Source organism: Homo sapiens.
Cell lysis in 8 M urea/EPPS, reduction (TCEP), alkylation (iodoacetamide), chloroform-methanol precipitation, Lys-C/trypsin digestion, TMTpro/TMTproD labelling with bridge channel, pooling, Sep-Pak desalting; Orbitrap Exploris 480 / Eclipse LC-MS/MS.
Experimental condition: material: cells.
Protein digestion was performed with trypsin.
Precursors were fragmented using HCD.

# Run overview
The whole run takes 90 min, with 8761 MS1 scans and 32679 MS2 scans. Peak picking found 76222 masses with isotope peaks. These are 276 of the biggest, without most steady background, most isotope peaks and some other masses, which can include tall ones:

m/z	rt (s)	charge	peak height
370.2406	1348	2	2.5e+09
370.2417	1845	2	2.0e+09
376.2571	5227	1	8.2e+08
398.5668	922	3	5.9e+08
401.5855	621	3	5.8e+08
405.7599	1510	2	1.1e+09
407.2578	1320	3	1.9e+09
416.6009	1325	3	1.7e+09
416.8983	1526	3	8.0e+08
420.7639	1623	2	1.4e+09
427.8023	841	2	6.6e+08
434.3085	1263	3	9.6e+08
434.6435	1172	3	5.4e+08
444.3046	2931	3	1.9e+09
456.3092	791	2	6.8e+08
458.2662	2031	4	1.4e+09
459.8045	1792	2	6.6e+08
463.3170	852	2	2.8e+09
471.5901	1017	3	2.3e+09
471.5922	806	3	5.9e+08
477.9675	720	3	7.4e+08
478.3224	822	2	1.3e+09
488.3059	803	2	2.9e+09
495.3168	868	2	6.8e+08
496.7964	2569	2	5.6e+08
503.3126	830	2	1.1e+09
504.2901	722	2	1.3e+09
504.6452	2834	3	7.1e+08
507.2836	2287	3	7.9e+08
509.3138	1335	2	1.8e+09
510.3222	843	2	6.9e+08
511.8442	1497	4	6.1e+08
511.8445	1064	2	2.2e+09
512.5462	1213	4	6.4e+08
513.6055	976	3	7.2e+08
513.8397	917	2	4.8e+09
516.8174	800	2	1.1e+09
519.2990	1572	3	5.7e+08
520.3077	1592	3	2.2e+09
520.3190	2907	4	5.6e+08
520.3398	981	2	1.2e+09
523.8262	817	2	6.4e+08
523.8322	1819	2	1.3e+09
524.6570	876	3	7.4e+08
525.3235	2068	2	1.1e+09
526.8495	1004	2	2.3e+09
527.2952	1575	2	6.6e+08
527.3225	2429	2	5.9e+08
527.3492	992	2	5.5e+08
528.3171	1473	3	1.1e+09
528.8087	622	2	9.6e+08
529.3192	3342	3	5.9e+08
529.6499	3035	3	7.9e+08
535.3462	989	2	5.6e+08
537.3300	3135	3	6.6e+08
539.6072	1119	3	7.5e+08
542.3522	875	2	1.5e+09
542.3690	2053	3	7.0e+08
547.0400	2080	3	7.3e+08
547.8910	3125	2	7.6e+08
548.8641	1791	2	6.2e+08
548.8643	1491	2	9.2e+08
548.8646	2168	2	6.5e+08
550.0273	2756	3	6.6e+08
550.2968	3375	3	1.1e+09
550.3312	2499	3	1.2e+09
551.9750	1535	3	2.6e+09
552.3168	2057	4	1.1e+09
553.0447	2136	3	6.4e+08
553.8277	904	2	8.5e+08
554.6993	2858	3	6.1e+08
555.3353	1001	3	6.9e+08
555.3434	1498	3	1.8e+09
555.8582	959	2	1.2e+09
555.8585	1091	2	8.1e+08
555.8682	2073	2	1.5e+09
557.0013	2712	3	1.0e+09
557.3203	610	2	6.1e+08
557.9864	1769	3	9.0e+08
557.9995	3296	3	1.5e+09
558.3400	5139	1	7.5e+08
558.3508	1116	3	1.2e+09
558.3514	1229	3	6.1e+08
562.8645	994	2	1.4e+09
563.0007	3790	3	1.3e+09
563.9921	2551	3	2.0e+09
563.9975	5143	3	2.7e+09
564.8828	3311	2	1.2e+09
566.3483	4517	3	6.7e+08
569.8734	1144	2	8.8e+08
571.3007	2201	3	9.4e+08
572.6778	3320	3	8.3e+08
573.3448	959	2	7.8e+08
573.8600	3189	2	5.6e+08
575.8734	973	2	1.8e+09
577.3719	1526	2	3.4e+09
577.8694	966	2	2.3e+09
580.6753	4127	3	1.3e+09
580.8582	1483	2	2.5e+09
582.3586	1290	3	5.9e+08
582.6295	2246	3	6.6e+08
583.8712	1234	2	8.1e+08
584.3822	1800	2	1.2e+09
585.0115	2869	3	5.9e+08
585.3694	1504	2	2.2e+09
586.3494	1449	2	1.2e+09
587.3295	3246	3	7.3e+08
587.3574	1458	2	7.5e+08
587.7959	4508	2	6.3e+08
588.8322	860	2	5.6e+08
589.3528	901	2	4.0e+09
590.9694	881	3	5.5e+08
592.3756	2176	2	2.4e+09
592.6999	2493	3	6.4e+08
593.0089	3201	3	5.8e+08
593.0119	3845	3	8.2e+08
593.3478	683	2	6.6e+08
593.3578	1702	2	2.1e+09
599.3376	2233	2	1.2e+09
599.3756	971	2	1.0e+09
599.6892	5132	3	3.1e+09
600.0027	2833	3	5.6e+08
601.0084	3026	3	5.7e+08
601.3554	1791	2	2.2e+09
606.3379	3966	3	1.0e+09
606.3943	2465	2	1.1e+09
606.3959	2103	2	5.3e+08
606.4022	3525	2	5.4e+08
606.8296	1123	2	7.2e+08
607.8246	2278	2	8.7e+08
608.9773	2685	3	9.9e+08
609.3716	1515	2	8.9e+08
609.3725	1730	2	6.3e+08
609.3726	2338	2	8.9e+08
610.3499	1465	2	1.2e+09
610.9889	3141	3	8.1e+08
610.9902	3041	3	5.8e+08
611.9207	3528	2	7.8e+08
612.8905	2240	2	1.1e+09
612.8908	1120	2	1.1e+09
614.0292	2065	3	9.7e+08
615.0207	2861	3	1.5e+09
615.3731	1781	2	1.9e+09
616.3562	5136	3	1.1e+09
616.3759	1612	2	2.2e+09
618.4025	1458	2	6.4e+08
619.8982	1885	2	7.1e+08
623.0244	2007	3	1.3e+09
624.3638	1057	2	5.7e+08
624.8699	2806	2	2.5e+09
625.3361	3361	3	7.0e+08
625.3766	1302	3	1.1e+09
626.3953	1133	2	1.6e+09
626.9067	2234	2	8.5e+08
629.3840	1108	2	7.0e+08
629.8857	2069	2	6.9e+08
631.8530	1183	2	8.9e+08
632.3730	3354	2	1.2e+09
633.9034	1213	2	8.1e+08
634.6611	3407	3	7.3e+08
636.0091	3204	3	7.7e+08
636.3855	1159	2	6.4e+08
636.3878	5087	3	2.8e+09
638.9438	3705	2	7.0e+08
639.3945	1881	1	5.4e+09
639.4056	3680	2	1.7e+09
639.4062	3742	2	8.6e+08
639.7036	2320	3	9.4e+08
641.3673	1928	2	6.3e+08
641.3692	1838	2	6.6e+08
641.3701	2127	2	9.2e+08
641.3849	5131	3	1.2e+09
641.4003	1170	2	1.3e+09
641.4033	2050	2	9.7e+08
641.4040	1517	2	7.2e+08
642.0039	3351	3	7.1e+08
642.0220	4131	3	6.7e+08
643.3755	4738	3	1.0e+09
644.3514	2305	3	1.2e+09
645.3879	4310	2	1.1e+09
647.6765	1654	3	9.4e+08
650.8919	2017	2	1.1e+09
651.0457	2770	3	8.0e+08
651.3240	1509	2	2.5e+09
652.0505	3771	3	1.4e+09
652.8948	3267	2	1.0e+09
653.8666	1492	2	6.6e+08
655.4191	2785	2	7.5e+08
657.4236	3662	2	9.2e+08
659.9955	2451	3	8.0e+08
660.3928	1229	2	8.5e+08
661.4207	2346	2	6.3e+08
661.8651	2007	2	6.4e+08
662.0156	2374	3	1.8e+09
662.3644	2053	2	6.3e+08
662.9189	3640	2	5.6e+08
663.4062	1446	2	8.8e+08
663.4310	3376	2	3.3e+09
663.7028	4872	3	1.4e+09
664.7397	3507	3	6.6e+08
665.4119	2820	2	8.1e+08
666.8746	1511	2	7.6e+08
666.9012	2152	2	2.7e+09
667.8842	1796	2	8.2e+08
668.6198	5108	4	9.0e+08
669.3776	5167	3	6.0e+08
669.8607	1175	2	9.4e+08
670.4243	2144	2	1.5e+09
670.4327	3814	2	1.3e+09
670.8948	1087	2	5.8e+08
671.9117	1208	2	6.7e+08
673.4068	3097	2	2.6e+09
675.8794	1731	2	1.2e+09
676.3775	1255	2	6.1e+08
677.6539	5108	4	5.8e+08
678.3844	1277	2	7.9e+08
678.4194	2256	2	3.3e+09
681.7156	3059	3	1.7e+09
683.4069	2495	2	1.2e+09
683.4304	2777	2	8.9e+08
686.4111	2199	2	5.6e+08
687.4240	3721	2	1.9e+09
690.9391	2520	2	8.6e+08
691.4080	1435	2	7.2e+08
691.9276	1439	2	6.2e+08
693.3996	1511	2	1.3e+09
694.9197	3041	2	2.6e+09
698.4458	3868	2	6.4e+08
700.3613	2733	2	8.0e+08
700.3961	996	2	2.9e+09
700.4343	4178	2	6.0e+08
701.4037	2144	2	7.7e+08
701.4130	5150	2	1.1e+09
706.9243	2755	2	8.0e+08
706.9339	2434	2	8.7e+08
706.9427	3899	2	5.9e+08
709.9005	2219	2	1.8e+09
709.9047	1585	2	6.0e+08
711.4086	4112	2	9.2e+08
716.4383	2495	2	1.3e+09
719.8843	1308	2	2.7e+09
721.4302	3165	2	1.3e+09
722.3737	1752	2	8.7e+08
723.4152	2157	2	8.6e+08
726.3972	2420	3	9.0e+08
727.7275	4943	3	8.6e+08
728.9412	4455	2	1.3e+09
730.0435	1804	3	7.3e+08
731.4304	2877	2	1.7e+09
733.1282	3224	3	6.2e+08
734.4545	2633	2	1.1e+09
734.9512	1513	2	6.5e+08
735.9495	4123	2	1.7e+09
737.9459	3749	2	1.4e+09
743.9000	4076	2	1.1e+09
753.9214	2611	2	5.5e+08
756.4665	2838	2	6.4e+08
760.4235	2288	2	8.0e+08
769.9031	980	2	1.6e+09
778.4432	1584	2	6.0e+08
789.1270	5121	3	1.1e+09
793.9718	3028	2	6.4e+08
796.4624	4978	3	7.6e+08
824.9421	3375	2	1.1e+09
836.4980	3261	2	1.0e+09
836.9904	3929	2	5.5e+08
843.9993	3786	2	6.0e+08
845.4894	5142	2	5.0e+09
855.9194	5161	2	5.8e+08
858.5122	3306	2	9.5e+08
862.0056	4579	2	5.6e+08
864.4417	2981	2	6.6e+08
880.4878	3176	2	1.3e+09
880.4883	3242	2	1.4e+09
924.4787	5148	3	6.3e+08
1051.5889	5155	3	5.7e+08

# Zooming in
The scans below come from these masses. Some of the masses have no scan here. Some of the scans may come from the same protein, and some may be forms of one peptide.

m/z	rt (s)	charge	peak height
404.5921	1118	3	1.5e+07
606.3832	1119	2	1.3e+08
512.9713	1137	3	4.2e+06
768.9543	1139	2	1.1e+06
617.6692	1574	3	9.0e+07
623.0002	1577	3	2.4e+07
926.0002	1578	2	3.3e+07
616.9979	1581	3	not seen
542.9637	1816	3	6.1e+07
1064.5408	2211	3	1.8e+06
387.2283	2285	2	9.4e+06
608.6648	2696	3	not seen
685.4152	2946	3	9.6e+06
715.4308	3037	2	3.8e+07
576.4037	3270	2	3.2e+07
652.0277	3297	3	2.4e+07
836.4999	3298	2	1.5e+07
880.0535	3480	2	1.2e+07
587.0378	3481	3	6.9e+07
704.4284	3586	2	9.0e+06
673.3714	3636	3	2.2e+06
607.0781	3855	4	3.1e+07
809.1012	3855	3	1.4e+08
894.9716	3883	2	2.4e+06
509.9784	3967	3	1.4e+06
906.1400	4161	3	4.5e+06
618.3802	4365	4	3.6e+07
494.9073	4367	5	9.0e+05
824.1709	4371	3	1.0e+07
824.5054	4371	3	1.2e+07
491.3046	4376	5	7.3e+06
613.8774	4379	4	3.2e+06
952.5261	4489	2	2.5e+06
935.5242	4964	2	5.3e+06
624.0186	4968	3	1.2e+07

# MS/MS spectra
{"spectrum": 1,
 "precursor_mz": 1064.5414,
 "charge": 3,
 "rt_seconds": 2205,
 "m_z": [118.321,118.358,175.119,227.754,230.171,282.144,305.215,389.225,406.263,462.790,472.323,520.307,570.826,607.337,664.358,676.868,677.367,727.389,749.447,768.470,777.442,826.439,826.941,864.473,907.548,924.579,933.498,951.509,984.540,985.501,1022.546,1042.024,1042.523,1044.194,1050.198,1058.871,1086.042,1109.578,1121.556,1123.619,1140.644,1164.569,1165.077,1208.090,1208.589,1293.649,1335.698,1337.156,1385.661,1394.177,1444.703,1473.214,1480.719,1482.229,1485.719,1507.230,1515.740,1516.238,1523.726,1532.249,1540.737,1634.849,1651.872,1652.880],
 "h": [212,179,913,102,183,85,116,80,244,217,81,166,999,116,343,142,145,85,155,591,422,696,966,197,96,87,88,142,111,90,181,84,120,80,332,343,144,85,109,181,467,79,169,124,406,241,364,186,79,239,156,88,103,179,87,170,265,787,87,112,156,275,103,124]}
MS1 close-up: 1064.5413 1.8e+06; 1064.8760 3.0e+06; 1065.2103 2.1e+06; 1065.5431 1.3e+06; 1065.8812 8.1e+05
Suggested sequence: (+304.21)-TNSGISSASGGSTEPTTPDSERPAQALLR
Probability correct: 0.99
Fragment ions:
175.119	y1
305.215	intact tag
406.263	b1
462.790	y8++
472.323	y4
520.307	b2
570.826	y10++
607.337	b3
664.358	b4
676.868	y12++
677.367	y12++ M+1
727.389	y13++
749.447	a5
768.470	y7
777.442	b5
826.439	y15++
826.941	y15++ M+1
864.473	b6
907.548	y8-NH3
924.579	y8
933.498	b7-H2O
951.509	b7
1022.546	b8
1042.024	y20++
1042.523	y20++ M+1
1058.871	precursor-NH3+++
1109.578	b9
1123.619	y10-NH3
1140.644	y10
1164.569	y23++
1165.077	y23++ M+1
1208.090	y24++
1335.698	y12-NH3
1523.726	b14-NH3
1540.737	b14
1634.849	y15-NH3
1651.872	y15
1652.880	y15 M+1

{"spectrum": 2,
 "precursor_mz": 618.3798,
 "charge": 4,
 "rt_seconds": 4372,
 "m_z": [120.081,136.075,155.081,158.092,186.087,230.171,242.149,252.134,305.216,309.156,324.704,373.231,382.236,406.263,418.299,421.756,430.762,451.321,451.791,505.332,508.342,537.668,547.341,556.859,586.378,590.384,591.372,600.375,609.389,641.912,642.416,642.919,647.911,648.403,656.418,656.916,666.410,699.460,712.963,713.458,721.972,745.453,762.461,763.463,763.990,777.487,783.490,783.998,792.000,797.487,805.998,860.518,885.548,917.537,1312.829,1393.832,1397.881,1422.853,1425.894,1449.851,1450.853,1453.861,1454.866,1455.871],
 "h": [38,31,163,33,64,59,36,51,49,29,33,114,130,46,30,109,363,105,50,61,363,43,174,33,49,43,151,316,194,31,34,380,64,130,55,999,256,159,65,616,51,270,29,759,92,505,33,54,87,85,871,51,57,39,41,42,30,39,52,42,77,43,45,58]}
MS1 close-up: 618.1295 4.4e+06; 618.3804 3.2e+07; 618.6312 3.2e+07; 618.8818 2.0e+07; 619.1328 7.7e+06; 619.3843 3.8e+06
Suggested sequence: (+304.21)-TVLQRPLSLIQGPPGTGK(+304.21)
Probability correct: 0.99
Fragment ions:
155.081	internal GP
158.092	internal QG-CO
186.087	internal QG
242.149	internal LQ
252.134	internal GPP
305.216	intact tag
309.156	internal GPPG
324.704	y4-H2O++
373.231	y5-H2O++
382.236	y5++
406.263	b1
421.756	y6-H2O++
430.762	y6++
451.321	y1
451.791	b5++
505.332	b2
508.342	y2
556.859	b7++
600.375	b8++
609.389	y3
647.911	b9-H2O++
648.403	y4-H2O
656.916	b9++
666.410	y4
713.458	b10++
745.453	y5-H2O
763.463	y5
777.487	b11++
797.487	b12-NH3++
805.998	b12++
860.518	y6
885.548	b5-NH3
917.537	y7
1312.829	b9
1453.861	y12-H2O
1454.866	y12-NH3
1455.871	y12-NH3 M+1

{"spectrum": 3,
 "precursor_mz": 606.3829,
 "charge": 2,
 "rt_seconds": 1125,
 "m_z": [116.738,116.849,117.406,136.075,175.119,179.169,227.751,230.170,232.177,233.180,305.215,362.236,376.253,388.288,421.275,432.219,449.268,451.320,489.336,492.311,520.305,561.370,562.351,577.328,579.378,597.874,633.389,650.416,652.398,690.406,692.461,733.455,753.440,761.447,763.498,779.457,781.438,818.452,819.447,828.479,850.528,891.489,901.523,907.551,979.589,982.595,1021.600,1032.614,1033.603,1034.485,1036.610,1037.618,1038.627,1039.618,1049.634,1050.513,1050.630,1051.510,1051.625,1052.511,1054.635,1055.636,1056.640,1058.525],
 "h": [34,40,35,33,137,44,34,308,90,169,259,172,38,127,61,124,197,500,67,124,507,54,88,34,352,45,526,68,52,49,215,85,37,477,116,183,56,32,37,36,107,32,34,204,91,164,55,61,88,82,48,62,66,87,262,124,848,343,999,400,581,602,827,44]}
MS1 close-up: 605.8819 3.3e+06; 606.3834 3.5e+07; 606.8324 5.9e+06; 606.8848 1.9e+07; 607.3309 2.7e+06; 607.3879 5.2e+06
Suggested sequence: (+304.21)-GSAGLAK(+304.21)
Probability correct: 0.99
Fragment ions:
305.215	intact tag
362.236	b1
421.275	a2
449.268	b2
451.320	y1
492.311	a3
520.305	b3
577.328	b4
597.874	precursor-NH3++
690.406	b5
692.461	y4
733.455	a6
761.447	b6
763.498	y5
850.528	y6

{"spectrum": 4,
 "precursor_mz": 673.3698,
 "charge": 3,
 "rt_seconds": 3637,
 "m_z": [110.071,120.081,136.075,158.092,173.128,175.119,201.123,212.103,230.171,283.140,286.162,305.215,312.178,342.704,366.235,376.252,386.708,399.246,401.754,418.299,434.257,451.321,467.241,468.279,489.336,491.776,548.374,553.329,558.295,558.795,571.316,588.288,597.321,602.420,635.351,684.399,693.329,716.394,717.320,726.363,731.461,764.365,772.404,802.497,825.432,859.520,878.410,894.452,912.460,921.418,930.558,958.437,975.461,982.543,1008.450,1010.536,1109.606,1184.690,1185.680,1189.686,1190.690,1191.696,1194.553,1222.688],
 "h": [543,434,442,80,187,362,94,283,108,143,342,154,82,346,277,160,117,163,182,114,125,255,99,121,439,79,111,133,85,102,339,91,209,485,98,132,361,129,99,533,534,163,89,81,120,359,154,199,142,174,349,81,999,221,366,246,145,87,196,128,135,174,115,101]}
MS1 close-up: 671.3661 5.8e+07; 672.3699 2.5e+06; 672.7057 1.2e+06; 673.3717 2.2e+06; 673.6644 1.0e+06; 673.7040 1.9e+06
Suggested sequence: (+304.21)-ALLEAGALPNAPNSYGR
Probability correct: 0.99
Fragment ions:
136.075	immonium Y
158.092	y1-NH3
175.119	y1
283.140	internal PNA
305.215	intact tag
376.252	b1
489.336	b2
602.420	b3
693.329	y6
731.461	b4
764.365	y7
802.497	b5
859.520	b6
878.410	y8
930.558	b7
958.437	y9-NH3
975.461	y9

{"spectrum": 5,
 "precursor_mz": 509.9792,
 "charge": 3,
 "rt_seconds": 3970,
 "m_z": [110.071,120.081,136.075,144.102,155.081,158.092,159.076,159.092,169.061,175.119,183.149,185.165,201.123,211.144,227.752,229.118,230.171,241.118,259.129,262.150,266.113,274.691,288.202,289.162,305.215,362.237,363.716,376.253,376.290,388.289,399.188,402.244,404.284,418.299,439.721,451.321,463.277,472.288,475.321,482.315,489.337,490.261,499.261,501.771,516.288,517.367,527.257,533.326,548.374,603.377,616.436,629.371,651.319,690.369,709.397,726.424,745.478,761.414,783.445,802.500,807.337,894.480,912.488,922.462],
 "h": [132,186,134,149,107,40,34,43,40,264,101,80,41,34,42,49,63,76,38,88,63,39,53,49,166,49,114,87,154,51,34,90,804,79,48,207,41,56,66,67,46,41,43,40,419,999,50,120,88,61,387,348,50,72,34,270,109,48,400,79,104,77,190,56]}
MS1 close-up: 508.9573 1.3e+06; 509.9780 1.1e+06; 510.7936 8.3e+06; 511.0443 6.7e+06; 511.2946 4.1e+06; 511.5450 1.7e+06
Suggested sequence: (+304.21)-VLVEGPLNNLR
Probability correct: 0.99
Fragment ions:
155.081	internal GP
158.092	y1-NH3
175.119	y1
183.149	internal PL-CO
201.123	internal VE-CO
211.144	internal PL
229.118	internal VE
288.202	y2
305.215	intact tag
363.716	y6++
376.290	a1
402.244	y3
404.284	b1
499.261	y4-NH3
516.288	y4
517.367	b2
616.436	b3
629.371	y5
709.397	y6-NH3
726.424	y6
745.478	b4
783.445	y7
802.500	b5
894.480	y8-H2O
912.488	y8

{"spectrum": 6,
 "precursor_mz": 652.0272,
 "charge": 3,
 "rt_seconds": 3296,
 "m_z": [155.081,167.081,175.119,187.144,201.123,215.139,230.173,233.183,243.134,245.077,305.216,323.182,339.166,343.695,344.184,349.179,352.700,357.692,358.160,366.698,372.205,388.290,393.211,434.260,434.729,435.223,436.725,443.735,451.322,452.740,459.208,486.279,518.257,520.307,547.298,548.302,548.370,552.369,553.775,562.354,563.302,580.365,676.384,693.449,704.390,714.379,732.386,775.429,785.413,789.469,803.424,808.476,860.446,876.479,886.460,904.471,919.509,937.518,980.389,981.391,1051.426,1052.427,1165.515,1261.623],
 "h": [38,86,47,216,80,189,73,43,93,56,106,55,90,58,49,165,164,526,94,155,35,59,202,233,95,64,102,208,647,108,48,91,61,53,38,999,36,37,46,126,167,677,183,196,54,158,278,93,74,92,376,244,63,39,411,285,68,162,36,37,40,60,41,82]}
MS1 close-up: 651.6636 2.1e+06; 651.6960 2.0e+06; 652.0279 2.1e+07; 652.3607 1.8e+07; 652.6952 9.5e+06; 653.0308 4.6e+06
Suggested sequence: (+304.21)-ENPSATLEDLEK(+304.21)
Probability correct: 0.99
Fragment ions:
187.144	internal TL-CO
215.139	internal TL
243.134	internal LE
245.077	internal ED
305.216	intact tag
344.184	internal TLE
358.160	internal LED
434.260	b1
451.322	y1
459.208	internal TLED
520.307	a2
548.302	b2
562.354	y2-H2O
580.365	y2
693.449	y3
704.390	a4
714.379	b4-H2O
732.386	b4
775.429	a5
785.413	b5-H2O
803.424	b5
808.476	y4
876.479	a6
886.460	b6-H2O
904.471	b6
919.509	y5-H2O
937.518	y5
1261.623	b9

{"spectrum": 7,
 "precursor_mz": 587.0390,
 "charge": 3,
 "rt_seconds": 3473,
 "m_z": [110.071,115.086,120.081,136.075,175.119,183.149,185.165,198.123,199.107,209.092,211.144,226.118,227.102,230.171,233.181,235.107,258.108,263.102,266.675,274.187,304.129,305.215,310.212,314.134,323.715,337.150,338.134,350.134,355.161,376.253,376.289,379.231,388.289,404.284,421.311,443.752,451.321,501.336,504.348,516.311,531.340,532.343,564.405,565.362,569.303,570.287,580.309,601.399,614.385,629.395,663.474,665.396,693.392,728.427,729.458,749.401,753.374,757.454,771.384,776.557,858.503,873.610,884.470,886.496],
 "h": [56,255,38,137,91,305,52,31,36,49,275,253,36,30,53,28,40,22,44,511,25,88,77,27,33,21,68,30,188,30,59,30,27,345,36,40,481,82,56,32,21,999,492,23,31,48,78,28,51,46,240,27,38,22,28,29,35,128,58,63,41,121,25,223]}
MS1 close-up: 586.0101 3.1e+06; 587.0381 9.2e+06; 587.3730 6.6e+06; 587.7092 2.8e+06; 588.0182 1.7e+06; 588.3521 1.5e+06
Suggested sequence: (+304.21)-VQPQEPLVLK(+304.21)
Probability correct: 0.99
Fragment ions:
183.149	internal PL-CO
198.123	internal QP-CO
199.107	internal EP-CO
209.092	internal EP-H2O
211.144	internal PL
226.118	internal QP
227.102	internal EP
258.108	internal QE
305.215	intact tag
310.212	internal PLV
337.150	internal PQE-H2O
355.161	internal PQE
376.289	a1
404.284	b1
451.321	y1
504.348	a2
532.343	b2
564.405	y2
601.399	a3
614.385	y8++
629.395	b3
663.474	y3
729.458	a4
757.454	b4
776.557	y4
858.503	a5
873.610	y5
886.496	b5

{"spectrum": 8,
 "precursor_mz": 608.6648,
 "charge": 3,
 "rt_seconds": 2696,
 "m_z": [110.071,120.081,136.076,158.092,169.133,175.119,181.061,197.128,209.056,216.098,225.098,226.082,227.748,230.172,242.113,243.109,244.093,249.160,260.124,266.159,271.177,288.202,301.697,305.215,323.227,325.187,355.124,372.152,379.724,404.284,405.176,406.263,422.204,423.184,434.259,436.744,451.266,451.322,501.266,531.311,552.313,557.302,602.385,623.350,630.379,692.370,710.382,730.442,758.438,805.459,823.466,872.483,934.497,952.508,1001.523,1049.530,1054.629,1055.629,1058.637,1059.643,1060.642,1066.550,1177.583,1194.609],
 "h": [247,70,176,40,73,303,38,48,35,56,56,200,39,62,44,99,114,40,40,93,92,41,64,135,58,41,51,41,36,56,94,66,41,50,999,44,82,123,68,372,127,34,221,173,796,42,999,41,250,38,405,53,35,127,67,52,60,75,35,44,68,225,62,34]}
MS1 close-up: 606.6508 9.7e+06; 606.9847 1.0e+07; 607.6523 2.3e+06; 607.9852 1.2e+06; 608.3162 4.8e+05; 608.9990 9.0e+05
Suggested sequence: (+304.21)-EPVQNEISATYIR
Probability correct: 0.99
Fragment ions:
136.076	immonium Y
158.092	y1-NH3
169.133	internal PV-CO
175.119	y1
197.128	internal PV
216.098	internal NE-CO
226.082	internal NE-H2O
242.113	internal SAT-H2O
243.109	internal QN
244.093	internal NE
260.124	internal SAT
271.177	y2-NH3
288.202	y2
305.215	intact tag
325.187	internal PVQ
372.152	internal QNE
406.263	a1
423.184	internal SATY
434.259	b1
451.266	y3
531.311	b2
552.313	y4
602.385	a3
623.350	y5
630.379	b3
692.370	y6-H2O
710.382	y6
730.442	a4
758.438	b4
805.459	y7-H2O
823.466	y7
872.483	b5
934.497	y8-H2O
952.508	y8
1001.523	b6
1049.530	y9-NH3
1066.550	y9
1177.583	y10-NH3
1194.609	y10

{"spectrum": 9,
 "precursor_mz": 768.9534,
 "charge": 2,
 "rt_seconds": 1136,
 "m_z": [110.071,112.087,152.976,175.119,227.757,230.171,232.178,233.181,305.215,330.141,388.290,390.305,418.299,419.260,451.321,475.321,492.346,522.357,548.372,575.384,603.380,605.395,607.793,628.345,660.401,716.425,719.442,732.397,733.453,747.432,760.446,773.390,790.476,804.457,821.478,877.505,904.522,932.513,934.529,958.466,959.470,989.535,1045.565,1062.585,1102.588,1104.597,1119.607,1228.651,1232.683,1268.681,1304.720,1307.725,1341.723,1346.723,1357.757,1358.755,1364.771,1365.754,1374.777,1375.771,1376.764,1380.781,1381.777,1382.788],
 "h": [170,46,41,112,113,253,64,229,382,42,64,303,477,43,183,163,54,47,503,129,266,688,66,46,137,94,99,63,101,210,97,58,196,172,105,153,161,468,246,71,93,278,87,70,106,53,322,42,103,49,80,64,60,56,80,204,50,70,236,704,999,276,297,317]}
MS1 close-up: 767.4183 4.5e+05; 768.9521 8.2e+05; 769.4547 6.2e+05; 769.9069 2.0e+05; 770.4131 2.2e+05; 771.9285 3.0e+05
Suggested sequence: (+304.21)-LGQGSGQGPK(+304.21)
Probability correct: 0.99
Fragment ions:
305.215	intact tag
330.141	internal GQGS
390.305	a1
418.299	b1
451.321	y1
475.321	b2
548.372	y2
575.384	a3
603.380	b3
605.395	y3
660.401	b4
716.425	y4-NH3
719.442	a5
733.453	y4
747.432	b5
760.446	precursor-NH3++
790.476	y5
804.457	b6
877.505	y6
904.522	a7
932.513	b7
934.529	y7
989.535	b8
1045.565	y8-NH3
1062.585	y8
1102.588	y9-NH3
1119.607	y9

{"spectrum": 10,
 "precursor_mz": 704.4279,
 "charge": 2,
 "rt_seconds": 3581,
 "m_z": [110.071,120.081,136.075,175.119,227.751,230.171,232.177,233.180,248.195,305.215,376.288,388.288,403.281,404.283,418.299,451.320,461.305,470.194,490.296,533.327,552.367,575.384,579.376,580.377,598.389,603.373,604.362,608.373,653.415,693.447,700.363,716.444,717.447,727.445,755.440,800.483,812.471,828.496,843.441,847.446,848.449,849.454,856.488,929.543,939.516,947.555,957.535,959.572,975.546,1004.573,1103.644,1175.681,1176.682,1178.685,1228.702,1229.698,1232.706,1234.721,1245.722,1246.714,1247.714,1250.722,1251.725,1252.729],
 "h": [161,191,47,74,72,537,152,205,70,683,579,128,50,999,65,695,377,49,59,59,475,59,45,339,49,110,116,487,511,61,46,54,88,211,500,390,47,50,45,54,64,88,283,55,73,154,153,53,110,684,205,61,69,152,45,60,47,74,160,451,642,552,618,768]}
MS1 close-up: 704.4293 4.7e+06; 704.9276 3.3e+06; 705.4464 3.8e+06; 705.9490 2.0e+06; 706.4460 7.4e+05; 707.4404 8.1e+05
Suggested sequence: (+304.21)-VGFFTTK(+304.21)
Probability correct: 0.99
Fragment ions:
120.081	immonium F
305.215	intact tag
376.288	a1
404.283	b1
451.320	y1
461.305	b2
552.367	y2
580.377	a3
608.373	b3
653.415	y3
727.445	a4
755.440	b4
800.483	y4
828.496	a5
856.488	b5
929.543	y5-H2O
947.555	y5
957.535	b6
1004.573	y6

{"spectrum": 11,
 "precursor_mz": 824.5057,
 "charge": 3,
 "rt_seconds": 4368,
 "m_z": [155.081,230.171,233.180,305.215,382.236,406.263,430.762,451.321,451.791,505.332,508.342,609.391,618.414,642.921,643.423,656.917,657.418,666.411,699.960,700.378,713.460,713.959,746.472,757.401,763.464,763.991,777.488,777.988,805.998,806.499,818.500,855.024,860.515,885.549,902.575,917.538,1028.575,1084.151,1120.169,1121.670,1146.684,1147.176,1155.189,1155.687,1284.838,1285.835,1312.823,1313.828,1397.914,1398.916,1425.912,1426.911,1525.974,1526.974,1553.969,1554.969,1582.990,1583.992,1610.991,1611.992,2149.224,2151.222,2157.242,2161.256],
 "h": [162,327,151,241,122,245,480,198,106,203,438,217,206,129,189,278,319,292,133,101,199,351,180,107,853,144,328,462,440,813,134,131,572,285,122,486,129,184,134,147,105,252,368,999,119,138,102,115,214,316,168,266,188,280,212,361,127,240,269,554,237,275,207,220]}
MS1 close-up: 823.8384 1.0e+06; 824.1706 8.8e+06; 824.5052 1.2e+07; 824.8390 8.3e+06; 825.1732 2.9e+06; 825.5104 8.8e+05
Suggested sequence: (+304.21)-TVLQRPLSLIQGPPGTGK(+304.21) at M+1
Probability correct: 0.90
Fragment ions:
155.081	internal GP
305.215	intact tag
382.236	y5++
406.263	b1
430.762	y6++
451.321	y1
451.791	b5++
505.332	b2
508.342	y2
609.391	y3
618.414	b3
656.917	b9++
657.418	b9++ M+1
666.411	y4
713.460	b10++
713.959	b10++ M+1
746.472	b4
763.464	y5
777.488	b11++
777.988	b11++ M+1
805.998	b12++
806.499	b12++ M+1
818.500	precursor-NH3+++
860.515	y6
885.549	b5-NH3
902.575	b5
917.538	y7
1028.575	y8-NH3
1284.838	a9
1285.835	a9 M+1
1312.823	b9
1313.828	b9 M+1
1397.914	a10
1398.916	a10 M+1
1425.912	b10
1426.911	b10 M+1
1525.974	a11
1526.974	a11 M+1
1553.969	b11
1554.969	b11 M+1
1582.990	a12
1583.992	a12 M+1
1610.991	b12
1611.992	b12 M+1

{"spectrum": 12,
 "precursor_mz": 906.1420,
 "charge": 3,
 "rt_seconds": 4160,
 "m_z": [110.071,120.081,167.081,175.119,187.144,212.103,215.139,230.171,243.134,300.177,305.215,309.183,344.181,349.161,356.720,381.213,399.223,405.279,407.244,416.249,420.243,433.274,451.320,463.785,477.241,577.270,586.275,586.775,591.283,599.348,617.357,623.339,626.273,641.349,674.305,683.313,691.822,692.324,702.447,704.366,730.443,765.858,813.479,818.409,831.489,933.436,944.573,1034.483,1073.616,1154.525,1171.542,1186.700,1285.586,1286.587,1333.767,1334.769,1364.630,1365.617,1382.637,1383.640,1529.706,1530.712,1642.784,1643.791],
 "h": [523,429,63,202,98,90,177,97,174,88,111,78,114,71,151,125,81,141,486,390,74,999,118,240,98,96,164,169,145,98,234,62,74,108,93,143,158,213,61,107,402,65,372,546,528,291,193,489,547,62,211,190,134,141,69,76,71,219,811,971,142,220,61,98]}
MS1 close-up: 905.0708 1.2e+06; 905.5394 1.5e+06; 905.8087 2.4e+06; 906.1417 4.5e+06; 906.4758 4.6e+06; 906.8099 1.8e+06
Suggested sequence: (+304.21)-QPSLTLELFPNHTDNLNSSQR at M+1
Probability correct: 0.99
Fragment ions:
110.071	immonium H
120.081	immonium F
175.119	y1
187.144	internal LT-CO
212.103	internal PN
215.139	internal LT
243.134	internal LE
305.215	intact tag
344.181	internal TLE
349.161	internal PNH
399.223	internal PSLT
405.279	a1
433.274	b1
477.241	y4
577.270	y10-H2O++
586.275	y10++
586.775	y10++ M+1
591.283	y5
599.348	b3-H2O
617.357	b3
641.349	internal PSLTLE
683.313	y12-NH3++
691.822	y12++
692.324	y12++ M+1
702.447	a4
704.366	y6
730.443	b4
813.479	b5-H2O
818.409	y7
831.489	b5
933.436	y8
944.573	b6
1034.483	y9
1073.616	b7
1154.525	y10-NH3
1171.542	y10
1186.700	b8
1285.586	y11
1286.587	y11 M+1
1333.767	b9
1334.769	b9 M+1
1364.630	y12-H2O
1365.617	y12-NH3
1382.637	y12
1383.640	y12 M+1
1529.706	y13
1530.712	y13 M+1
1642.784	y14
1643.791	y14 M+1

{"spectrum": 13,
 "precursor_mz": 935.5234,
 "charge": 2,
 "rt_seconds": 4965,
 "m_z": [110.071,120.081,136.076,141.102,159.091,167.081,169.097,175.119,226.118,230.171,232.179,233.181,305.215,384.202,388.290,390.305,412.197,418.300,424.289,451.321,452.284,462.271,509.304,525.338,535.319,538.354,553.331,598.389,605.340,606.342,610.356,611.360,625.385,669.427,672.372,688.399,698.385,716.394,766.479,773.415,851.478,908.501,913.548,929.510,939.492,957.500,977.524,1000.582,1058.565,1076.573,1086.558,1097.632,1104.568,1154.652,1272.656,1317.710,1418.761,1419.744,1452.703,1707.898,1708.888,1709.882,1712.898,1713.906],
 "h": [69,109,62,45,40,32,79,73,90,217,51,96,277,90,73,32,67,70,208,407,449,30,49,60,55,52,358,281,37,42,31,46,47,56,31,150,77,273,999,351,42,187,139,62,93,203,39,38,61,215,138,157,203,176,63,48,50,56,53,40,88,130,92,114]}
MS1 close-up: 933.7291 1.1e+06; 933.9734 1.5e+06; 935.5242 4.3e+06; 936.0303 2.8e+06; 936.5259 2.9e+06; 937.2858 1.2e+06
Suggested sequence: (+304.21)-FTYGPSFPAFK(+304.21)
Probability correct: 0.99
Fragment ions:
120.081	immonium F
136.076	immonium Y
141.102	internal PA-CO
169.097	internal PA
305.215	intact tag
424.289	a1
451.321	y1
452.284	b1
525.338	a2
535.319	b2-H2O
553.331	b2
598.389	y2
669.427	y3
688.399	a3
698.385	b3-H2O
716.394	b3
766.479	y4
773.415	b4
913.548	y5
929.510	a6
939.492	b6-H2O
957.500	b6
1000.582	y6
1076.573	a7
1086.558	b7-H2O
1097.632	y7
1104.568	b7
1154.652	y8
1272.656	b9
1317.710	y9
1418.761	y10

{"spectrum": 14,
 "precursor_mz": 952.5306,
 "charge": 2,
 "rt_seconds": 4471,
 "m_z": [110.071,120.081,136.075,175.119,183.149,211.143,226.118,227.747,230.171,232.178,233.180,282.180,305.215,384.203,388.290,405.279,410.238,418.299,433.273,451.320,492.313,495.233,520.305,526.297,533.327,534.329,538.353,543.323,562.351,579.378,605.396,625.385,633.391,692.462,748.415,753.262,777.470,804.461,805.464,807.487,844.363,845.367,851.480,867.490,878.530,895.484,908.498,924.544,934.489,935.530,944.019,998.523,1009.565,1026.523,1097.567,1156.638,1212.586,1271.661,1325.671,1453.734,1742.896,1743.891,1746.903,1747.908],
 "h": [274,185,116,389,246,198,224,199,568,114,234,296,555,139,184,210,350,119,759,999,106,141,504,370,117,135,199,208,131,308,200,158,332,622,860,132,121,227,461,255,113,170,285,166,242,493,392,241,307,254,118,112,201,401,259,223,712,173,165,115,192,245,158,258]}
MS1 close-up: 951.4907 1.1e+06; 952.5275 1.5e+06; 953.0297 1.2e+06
Suggested sequence: (+304.21)-QSIDFMADLQK(+304.21)
Probability correct: 0.99
Fragment ions:
120.081	immonium F
305.215	intact tag
405.279	a1
433.273	b1
451.320	y1
492.313	a2
520.305	b2
562.351	y2-NH3
579.378	y2
605.396	a3
633.391	b3
692.462	y3
748.415	b4
807.487	y4
867.490	a5
878.530	y5
895.484	b5
944.019	precursor-NH3++
998.523	a6
1009.565	y6
1026.523	b6
1097.567	b7
1156.638	y7
1212.586	b8
1271.661	y8
1325.671	b9
1453.734	b10

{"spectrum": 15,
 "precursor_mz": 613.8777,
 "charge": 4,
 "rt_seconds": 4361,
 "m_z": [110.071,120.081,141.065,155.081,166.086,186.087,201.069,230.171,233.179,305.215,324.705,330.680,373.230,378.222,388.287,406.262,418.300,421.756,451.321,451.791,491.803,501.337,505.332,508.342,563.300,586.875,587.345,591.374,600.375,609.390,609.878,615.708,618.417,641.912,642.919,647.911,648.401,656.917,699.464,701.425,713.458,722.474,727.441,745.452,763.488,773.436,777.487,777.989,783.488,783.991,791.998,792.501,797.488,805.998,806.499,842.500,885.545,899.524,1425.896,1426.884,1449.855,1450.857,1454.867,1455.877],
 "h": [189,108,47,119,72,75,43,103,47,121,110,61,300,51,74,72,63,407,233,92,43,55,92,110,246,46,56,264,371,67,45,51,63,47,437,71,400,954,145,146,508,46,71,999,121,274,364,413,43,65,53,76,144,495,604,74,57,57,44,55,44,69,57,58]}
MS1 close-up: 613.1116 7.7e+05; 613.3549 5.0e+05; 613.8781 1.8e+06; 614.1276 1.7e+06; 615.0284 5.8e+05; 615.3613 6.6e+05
Compared with scan 2, the neutral mass is about 18.01 Da lighter. Recurring here: that scan's b5++, b8++, b9++, b10++, b11++, b12++, y1 and y2. Moved by the same mass, divided by the ion's charge: scan 2's y3 to 591.374, y4 to 648.401, y5 to 745.452, y5++ to 373.230, y6 to 842.500.
Suggested sequence: (+304.21)-TVLQRPLSLIQGPPGT(-18.01)GK(+304.21)
Probability correct: 0.85
Also possible: something unlisted 0.15
Fragment ions:
141.065	internal GT(-18.01)
155.081	internal GP
186.087	internal QG
305.215	intact tag
324.705	y4++
373.230	y5++
406.262	b1
421.756	y6++
451.321	y1
451.791	b5++
491.803	b6-NH3++
505.332	b2
508.342	y2
591.374	y3
600.375	b8++
618.417	b3
647.911	b9-H2O++
648.401	y4
656.917	b9++
713.458	b10++
727.441	y12++
745.452	y5
777.487	b11++
777.989	b11++ M+1
797.488	b12-NH3++
805.998	b12++
806.499	b12++ M+1
842.500	y6
885.545	b5-NH3
899.524	y7

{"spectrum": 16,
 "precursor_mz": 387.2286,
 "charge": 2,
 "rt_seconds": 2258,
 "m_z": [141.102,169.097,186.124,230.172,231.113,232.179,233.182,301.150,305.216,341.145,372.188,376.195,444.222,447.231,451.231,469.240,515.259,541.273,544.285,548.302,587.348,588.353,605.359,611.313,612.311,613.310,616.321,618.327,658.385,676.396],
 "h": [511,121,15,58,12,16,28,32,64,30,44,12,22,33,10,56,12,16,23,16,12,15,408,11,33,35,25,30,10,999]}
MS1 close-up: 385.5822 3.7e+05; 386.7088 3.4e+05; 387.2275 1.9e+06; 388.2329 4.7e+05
Suggested sequence: unknown

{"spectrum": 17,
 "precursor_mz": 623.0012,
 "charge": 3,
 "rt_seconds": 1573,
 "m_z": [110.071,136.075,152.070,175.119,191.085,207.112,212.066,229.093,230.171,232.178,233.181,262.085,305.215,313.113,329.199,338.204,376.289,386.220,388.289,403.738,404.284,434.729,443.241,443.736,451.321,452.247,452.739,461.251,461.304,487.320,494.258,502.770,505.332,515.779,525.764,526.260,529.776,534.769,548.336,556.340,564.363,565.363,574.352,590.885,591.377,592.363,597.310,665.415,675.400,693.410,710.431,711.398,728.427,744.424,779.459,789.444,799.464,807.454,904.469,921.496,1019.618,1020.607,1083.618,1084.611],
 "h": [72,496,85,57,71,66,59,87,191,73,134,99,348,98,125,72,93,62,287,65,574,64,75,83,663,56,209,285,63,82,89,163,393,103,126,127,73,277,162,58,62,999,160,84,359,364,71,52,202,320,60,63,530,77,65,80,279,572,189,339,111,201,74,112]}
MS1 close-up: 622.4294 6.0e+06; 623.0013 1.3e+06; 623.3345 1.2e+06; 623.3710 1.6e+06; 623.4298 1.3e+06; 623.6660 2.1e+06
Suggested sequence: (+304.21)-VTSTNNM(+15.99)AYNK(+304.21)
Probability correct: 0.99
Fragment ions:
136.075	immonium Y
229.093	internal NN
262.085	internal NM(+15.99)
305.215	intact tag
376.289	a1
404.284	b1
451.321	y1
487.320	b2-H2O
505.332	b2
548.336	y2-NH3
564.363	a3
565.363	y2
574.352	b3-H2O
592.363	b3
665.415	a4
675.400	b4-H2O
693.410	b4
711.398	y3-NH3
728.427	y3
779.459	a5
789.444	b5-H2O
799.464	y4
807.454	b5
904.469	b6-NH3
921.496	b6

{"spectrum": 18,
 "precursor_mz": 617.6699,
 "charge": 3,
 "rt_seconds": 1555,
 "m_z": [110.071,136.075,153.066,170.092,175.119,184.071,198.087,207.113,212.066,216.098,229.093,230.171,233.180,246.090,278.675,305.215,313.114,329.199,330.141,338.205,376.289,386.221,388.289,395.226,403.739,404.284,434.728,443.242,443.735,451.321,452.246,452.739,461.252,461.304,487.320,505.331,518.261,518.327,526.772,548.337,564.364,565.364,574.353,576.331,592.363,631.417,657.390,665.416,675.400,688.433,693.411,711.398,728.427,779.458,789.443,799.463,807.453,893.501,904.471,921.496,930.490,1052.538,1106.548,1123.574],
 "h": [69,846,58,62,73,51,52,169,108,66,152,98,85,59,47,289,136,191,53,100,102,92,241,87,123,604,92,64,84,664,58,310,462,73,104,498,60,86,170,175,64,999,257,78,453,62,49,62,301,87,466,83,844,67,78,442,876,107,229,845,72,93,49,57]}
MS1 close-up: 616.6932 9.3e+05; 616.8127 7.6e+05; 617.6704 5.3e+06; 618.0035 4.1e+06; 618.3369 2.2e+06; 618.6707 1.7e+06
Relative to scan 17, this peptide measures about 15.99 Da lighter. The peaks in common include scan 17's b3, b4, b5, b6, y1, y2, y3 and y4.
Suggested sequence: (+304.21)-VTSTNNMAYNK(+304.21)
Probability correct: 0.99
Fragment ions:
136.075	immonium Y
198.087	internal TN-H2O
216.098	internal TN
229.093	internal NN
246.090	internal NM
305.215	intact tag
330.141	internal TNN
376.289	a1
404.284	b1
451.321	y1
487.320	b2-H2O
505.331	b2
548.337	y2-NH3
564.364	a3
565.364	y2
574.353	b3-H2O
592.363	b3
665.416	a4
675.400	b4-H2O
693.411	b4
711.398	y3-NH3
728.427	y3
779.458	a5
789.443	b5-H2O
799.463	y4
807.453	b5
893.501	a6
904.471	b6-NH3
921.496	b6
1052.538	b7
1106.548	b8-NH3
1123.574	b8

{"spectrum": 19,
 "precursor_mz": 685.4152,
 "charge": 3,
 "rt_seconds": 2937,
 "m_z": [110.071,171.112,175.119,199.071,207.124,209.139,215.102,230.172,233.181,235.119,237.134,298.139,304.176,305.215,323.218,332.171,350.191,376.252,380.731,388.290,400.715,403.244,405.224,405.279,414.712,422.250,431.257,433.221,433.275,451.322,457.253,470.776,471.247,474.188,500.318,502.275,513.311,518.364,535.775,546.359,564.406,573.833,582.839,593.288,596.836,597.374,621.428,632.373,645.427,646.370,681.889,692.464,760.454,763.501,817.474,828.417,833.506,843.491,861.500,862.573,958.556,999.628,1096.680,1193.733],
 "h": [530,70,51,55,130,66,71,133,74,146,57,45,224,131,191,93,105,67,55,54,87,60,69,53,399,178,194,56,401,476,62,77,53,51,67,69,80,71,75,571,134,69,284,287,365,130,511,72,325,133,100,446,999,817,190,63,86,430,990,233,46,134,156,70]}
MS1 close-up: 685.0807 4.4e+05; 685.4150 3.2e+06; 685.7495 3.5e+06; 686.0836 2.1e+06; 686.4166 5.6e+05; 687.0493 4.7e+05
Suggested sequence: (+304.21)-QIVDTPPHVAAGLK(+304.21)
Probability correct: 0.99
Fragment ions:
110.071	immonium H
171.112	internal VA
207.124	internal PH-CO
209.139	internal HV-CO
215.102	internal VD
235.119	internal PH
237.134	internal HV
305.215	intact tag
332.171	internal PPH
405.224	internal PHVA
405.279	a1
433.221	internal TPPH
433.275	b1
451.322	y1
500.318	y7++
502.275	internal PPHVA
518.364	a2
546.359	b2
564.406	y2
596.836	b8++
597.374	y9++
621.428	y3
645.427	b3
646.370	b9++
681.889	b10++
692.464	y4
760.454	b4
763.501	y5
833.506	a5
843.491	b5-H2O
861.500	b5
862.573	y6
958.556	b6
999.628	y7
1096.680	y8
1193.733	y9

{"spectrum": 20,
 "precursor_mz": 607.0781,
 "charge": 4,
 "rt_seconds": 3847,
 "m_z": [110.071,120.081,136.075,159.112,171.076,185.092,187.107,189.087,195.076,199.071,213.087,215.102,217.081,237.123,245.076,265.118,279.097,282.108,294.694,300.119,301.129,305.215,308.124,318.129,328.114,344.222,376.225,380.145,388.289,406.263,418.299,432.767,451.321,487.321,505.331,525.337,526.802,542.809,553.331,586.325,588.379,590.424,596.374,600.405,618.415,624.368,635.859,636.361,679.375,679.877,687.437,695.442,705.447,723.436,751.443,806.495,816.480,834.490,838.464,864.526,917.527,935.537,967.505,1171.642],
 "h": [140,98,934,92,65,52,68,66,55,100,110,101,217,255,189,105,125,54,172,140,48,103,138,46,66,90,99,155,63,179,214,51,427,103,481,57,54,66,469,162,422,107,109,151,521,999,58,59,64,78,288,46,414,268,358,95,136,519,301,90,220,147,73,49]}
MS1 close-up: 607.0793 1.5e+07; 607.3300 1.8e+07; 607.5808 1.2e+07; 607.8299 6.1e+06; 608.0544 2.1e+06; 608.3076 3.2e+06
Suggested sequence: (+304.21)-TFAVDETSVSGYIYHK(+304.21)
Probability correct: 0.99
Fragment ions:
110.071	immonium H
120.081	immonium F
136.075	immonium Y
159.112	internal SV-CO
171.076	internal TS-H2O
187.107	internal SV
189.087	internal TS
215.102	internal VD
217.081	internal DE-CO
245.076	internal DE
294.694	y2++
300.119	internal ETS-H2O
301.129	internal YH
305.215	intact tag
308.124	internal SGY
318.129	internal ETS
376.225	y3++
406.263	b1
432.767	y4++
451.321	y1
525.337	a2
542.809	y6++
553.331	b2
586.325	y7++
588.379	y2
596.374	a3
624.368	b3
635.859	y8++
636.361	y8++ M+1
679.375	y9++
679.877	y9++ M+1
695.442	a4
723.436	b4
751.443	y3
838.464	b5
864.526	y4
967.505	b6
1171.642	y7

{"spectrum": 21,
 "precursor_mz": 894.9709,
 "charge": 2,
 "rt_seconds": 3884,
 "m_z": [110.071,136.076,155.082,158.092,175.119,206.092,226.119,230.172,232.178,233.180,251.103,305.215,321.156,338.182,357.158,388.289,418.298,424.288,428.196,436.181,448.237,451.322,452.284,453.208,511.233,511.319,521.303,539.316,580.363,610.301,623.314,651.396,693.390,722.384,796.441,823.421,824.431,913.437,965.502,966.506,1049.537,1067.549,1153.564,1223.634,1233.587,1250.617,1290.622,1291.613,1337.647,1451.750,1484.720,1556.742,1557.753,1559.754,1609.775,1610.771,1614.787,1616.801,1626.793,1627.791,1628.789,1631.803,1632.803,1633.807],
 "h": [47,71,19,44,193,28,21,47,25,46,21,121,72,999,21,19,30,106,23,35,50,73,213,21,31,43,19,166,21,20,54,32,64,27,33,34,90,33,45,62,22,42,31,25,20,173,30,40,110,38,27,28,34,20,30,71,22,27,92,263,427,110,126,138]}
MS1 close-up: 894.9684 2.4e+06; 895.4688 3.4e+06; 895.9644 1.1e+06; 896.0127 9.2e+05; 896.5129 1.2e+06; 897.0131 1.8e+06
Suggested sequence: (+304.21)-FSPGMAATVGIDYR
Probability correct: 0.99
Fragment ions:
136.076	immonium Y
155.082	internal PG
158.092	y1-NH3
175.119	y1
305.215	intact tag
321.156	y2-NH3
338.182	y2
357.158	internal PGMA
424.288	a1
428.196	internal PGMAA
436.181	y3-NH3
452.284	b1
453.208	y3
511.319	a2
521.303	b2-H2O
539.316	b2
623.314	y5
693.390	b4
722.384	y6
823.421	y7
824.431	b5
965.502	y9
966.506	b7
1049.537	b8-H2O
1067.549	b8
1153.564	y11
1223.634	b10
1233.587	y12-NH3
1250.617	y12
1337.647	y13
1451.750	b12

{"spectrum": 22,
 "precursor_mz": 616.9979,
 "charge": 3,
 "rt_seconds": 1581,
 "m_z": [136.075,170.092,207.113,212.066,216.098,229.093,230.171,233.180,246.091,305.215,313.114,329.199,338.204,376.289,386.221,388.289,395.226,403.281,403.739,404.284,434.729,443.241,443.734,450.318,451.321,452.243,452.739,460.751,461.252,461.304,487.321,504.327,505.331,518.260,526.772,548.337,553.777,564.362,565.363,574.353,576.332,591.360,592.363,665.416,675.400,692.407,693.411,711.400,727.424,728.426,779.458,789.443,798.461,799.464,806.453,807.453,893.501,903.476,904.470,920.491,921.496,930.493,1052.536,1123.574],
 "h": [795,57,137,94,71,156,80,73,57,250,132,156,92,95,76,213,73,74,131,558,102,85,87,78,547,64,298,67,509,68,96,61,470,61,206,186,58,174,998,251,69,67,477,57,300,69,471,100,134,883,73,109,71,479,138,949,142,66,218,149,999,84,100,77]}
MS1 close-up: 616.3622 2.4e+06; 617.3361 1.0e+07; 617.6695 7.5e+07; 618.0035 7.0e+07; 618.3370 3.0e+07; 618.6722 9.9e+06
Suggested sequence: no reliable match

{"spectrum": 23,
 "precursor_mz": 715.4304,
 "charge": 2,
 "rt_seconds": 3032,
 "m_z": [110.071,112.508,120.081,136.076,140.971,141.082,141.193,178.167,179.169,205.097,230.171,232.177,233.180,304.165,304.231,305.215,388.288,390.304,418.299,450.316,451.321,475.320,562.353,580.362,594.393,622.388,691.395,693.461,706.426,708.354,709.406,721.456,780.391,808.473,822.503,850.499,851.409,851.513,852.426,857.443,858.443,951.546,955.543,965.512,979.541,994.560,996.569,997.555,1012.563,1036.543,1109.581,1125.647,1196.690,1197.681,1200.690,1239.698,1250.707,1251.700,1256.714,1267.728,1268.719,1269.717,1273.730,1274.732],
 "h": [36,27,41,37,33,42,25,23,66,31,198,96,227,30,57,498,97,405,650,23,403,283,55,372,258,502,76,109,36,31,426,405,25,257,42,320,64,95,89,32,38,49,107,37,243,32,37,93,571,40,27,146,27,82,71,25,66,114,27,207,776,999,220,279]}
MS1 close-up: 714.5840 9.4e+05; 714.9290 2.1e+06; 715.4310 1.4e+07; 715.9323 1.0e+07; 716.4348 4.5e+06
Suggested sequence: (+304.21)-IGFVEEK(+304.21)
Probability correct: 0.99
Fragment ions:
120.081	immonium F
205.097	internal GF
304.165	internal GFV
305.215	intact tag
390.304	a1
418.299	b1
451.321	y1
475.320	b2
562.353	y2-H2O
580.362	y2
594.393	a3
622.388	b3
691.395	y3-H2O
693.461	a4
706.426	precursor-H2O++
709.406	y3
721.456	b4
808.473	y4
822.503	a5
850.499	b5
951.546	a6
955.543	y5
979.541	b6
994.560	y6-H2O
1012.563	y6

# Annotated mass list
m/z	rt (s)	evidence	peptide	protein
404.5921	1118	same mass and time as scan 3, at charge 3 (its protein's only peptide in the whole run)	(+304.21)-GSAGLAK(+304.21)	KCNQ1 (rests on one peptide)
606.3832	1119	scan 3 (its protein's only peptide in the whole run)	(+304.21)-GSAGLAK(+304.21)	KCNQ1 (rests on one peptide)
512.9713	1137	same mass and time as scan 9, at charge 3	(+304.21)-LGQGSGQGPK(+304.21)	CRACR2A
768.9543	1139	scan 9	(+304.21)-LGQGSGQGPK(+304.21)	CRACR2A
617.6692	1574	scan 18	(+304.21)-VTSTNNMAYNK(+304.21)	PDLIM5
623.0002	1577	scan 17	(+304.21)-VTSTNNM(+15.99)AYNK(+304.21)	PDLIM5
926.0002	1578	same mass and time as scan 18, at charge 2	(+304.21)-VTSTNNMAYNK(+304.21)	PDLIM5
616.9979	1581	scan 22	unassigned	-
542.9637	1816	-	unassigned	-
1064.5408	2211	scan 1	(+304.21)-TNSGISSASGGSTEPTTPDSERPAQALLR	RALGAPB
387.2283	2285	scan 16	unassigned	-
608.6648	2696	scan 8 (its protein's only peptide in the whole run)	(+304.21)-EPVQNEISATYIR	NMNAT3 (rests on one peptide)
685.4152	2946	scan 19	(+304.21)-QIVDTPPHVAAGLK(+304.21)	RBM17
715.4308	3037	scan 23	(+304.21)-IGFVEEK(+304.21)	PDLIM5
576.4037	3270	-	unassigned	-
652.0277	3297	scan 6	(+304.21)-ENPSATLEDLEK(+304.21)	UPF1
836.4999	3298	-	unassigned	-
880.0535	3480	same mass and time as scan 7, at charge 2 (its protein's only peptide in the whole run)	(+304.21)-VQPQEPLVLK(+304.21)	SPINT1 (rests on one peptide)
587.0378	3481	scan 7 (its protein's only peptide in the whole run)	(+304.21)-VQPQEPLVLK(+304.21)	SPINT1 (rests on one peptide)
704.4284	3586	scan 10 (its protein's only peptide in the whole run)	(+304.21)-VGFFTTK(+304.21)	SETD2 (rests on one peptide)
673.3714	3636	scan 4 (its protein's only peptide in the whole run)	(+304.21)-ALLEAGALPNAPNSYGR	CDKN2A (rests on one peptide)
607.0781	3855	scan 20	(+304.21)-TFAVDETSVSGYIYHK(+304.21)	UPF1
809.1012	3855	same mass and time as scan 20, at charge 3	(+304.21)-TFAVDETSVSGYIYHK(+304.21)	UPF1
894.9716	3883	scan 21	(+304.21)-FSPGMAATVGIDYR	CRACR2A
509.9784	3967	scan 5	(+304.21)-VLVEGPLNNLR	UPF1
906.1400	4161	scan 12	(+304.21)-QPSLTLELFPNHTDNLNSSQR at M+1	RALGAPB
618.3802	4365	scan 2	(+304.21)-TVLQRPLSLIQGPPGTGK(+304.21)	UPF1
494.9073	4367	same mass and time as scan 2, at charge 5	(+304.21)-TVLQRPLSLIQGPPGTGK(+304.21)	UPF1
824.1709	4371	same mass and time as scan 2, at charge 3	(+304.21)-TVLQRPLSLIQGPPGTGK(+304.21)	UPF1
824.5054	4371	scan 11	(+304.21)-TVLQRPLSLIQGPPGTGK(+304.21) at M+1	UPF1
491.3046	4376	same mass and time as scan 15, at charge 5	(+304.21)-TVLQRPLSLIQGPPGT(-18.01)GK(+304.21)	UPF1
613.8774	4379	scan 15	(+304.21)-TVLQRPLSLIQGPPGT(-18.01)GK(+304.21)	UPF1
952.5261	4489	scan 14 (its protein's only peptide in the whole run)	(+304.21)-QSIDFMADLQK(+304.21)	BRD7 (rests on one peptide)
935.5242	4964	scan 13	(+304.21)-FTYGPSFPAFK(+304.21)	RALGAPB
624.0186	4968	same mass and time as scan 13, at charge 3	(+304.21)-FTYGPSFPAFK(+304.21)	RALGAPB

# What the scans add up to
- Scans 1, 12 and 13: 3 peptides of Ral GTPase-activating protein subunit beta (RALGAPB, Q86X10). These scans cover residues 251-261, 718-746 and 1298-1318 of its 1494 residues.
- Scans 2, 5, 6, 11, 15 and 20: 4 peptides of Regulator of nonsense transcripts 1 (UPF1, Q92900). These scans cover residues 271-282, 440-455, 492-509 and 908-918 of its 1129 residues.
- Scans 9 and 21: 2 peptides of EF-hand calcium-binding domain-containing protein 4B (CRACR2A, Q9BSW2). These scans cover residues 15-24 and 570-583 of its 731 residues.
- Scans 17, 18 and 23: 2 peptides of PDZ and LIM domain protein 5 (PDLIM5, Q96HC4). These scans cover residues 117-127 and 456-462 of its 596 residues.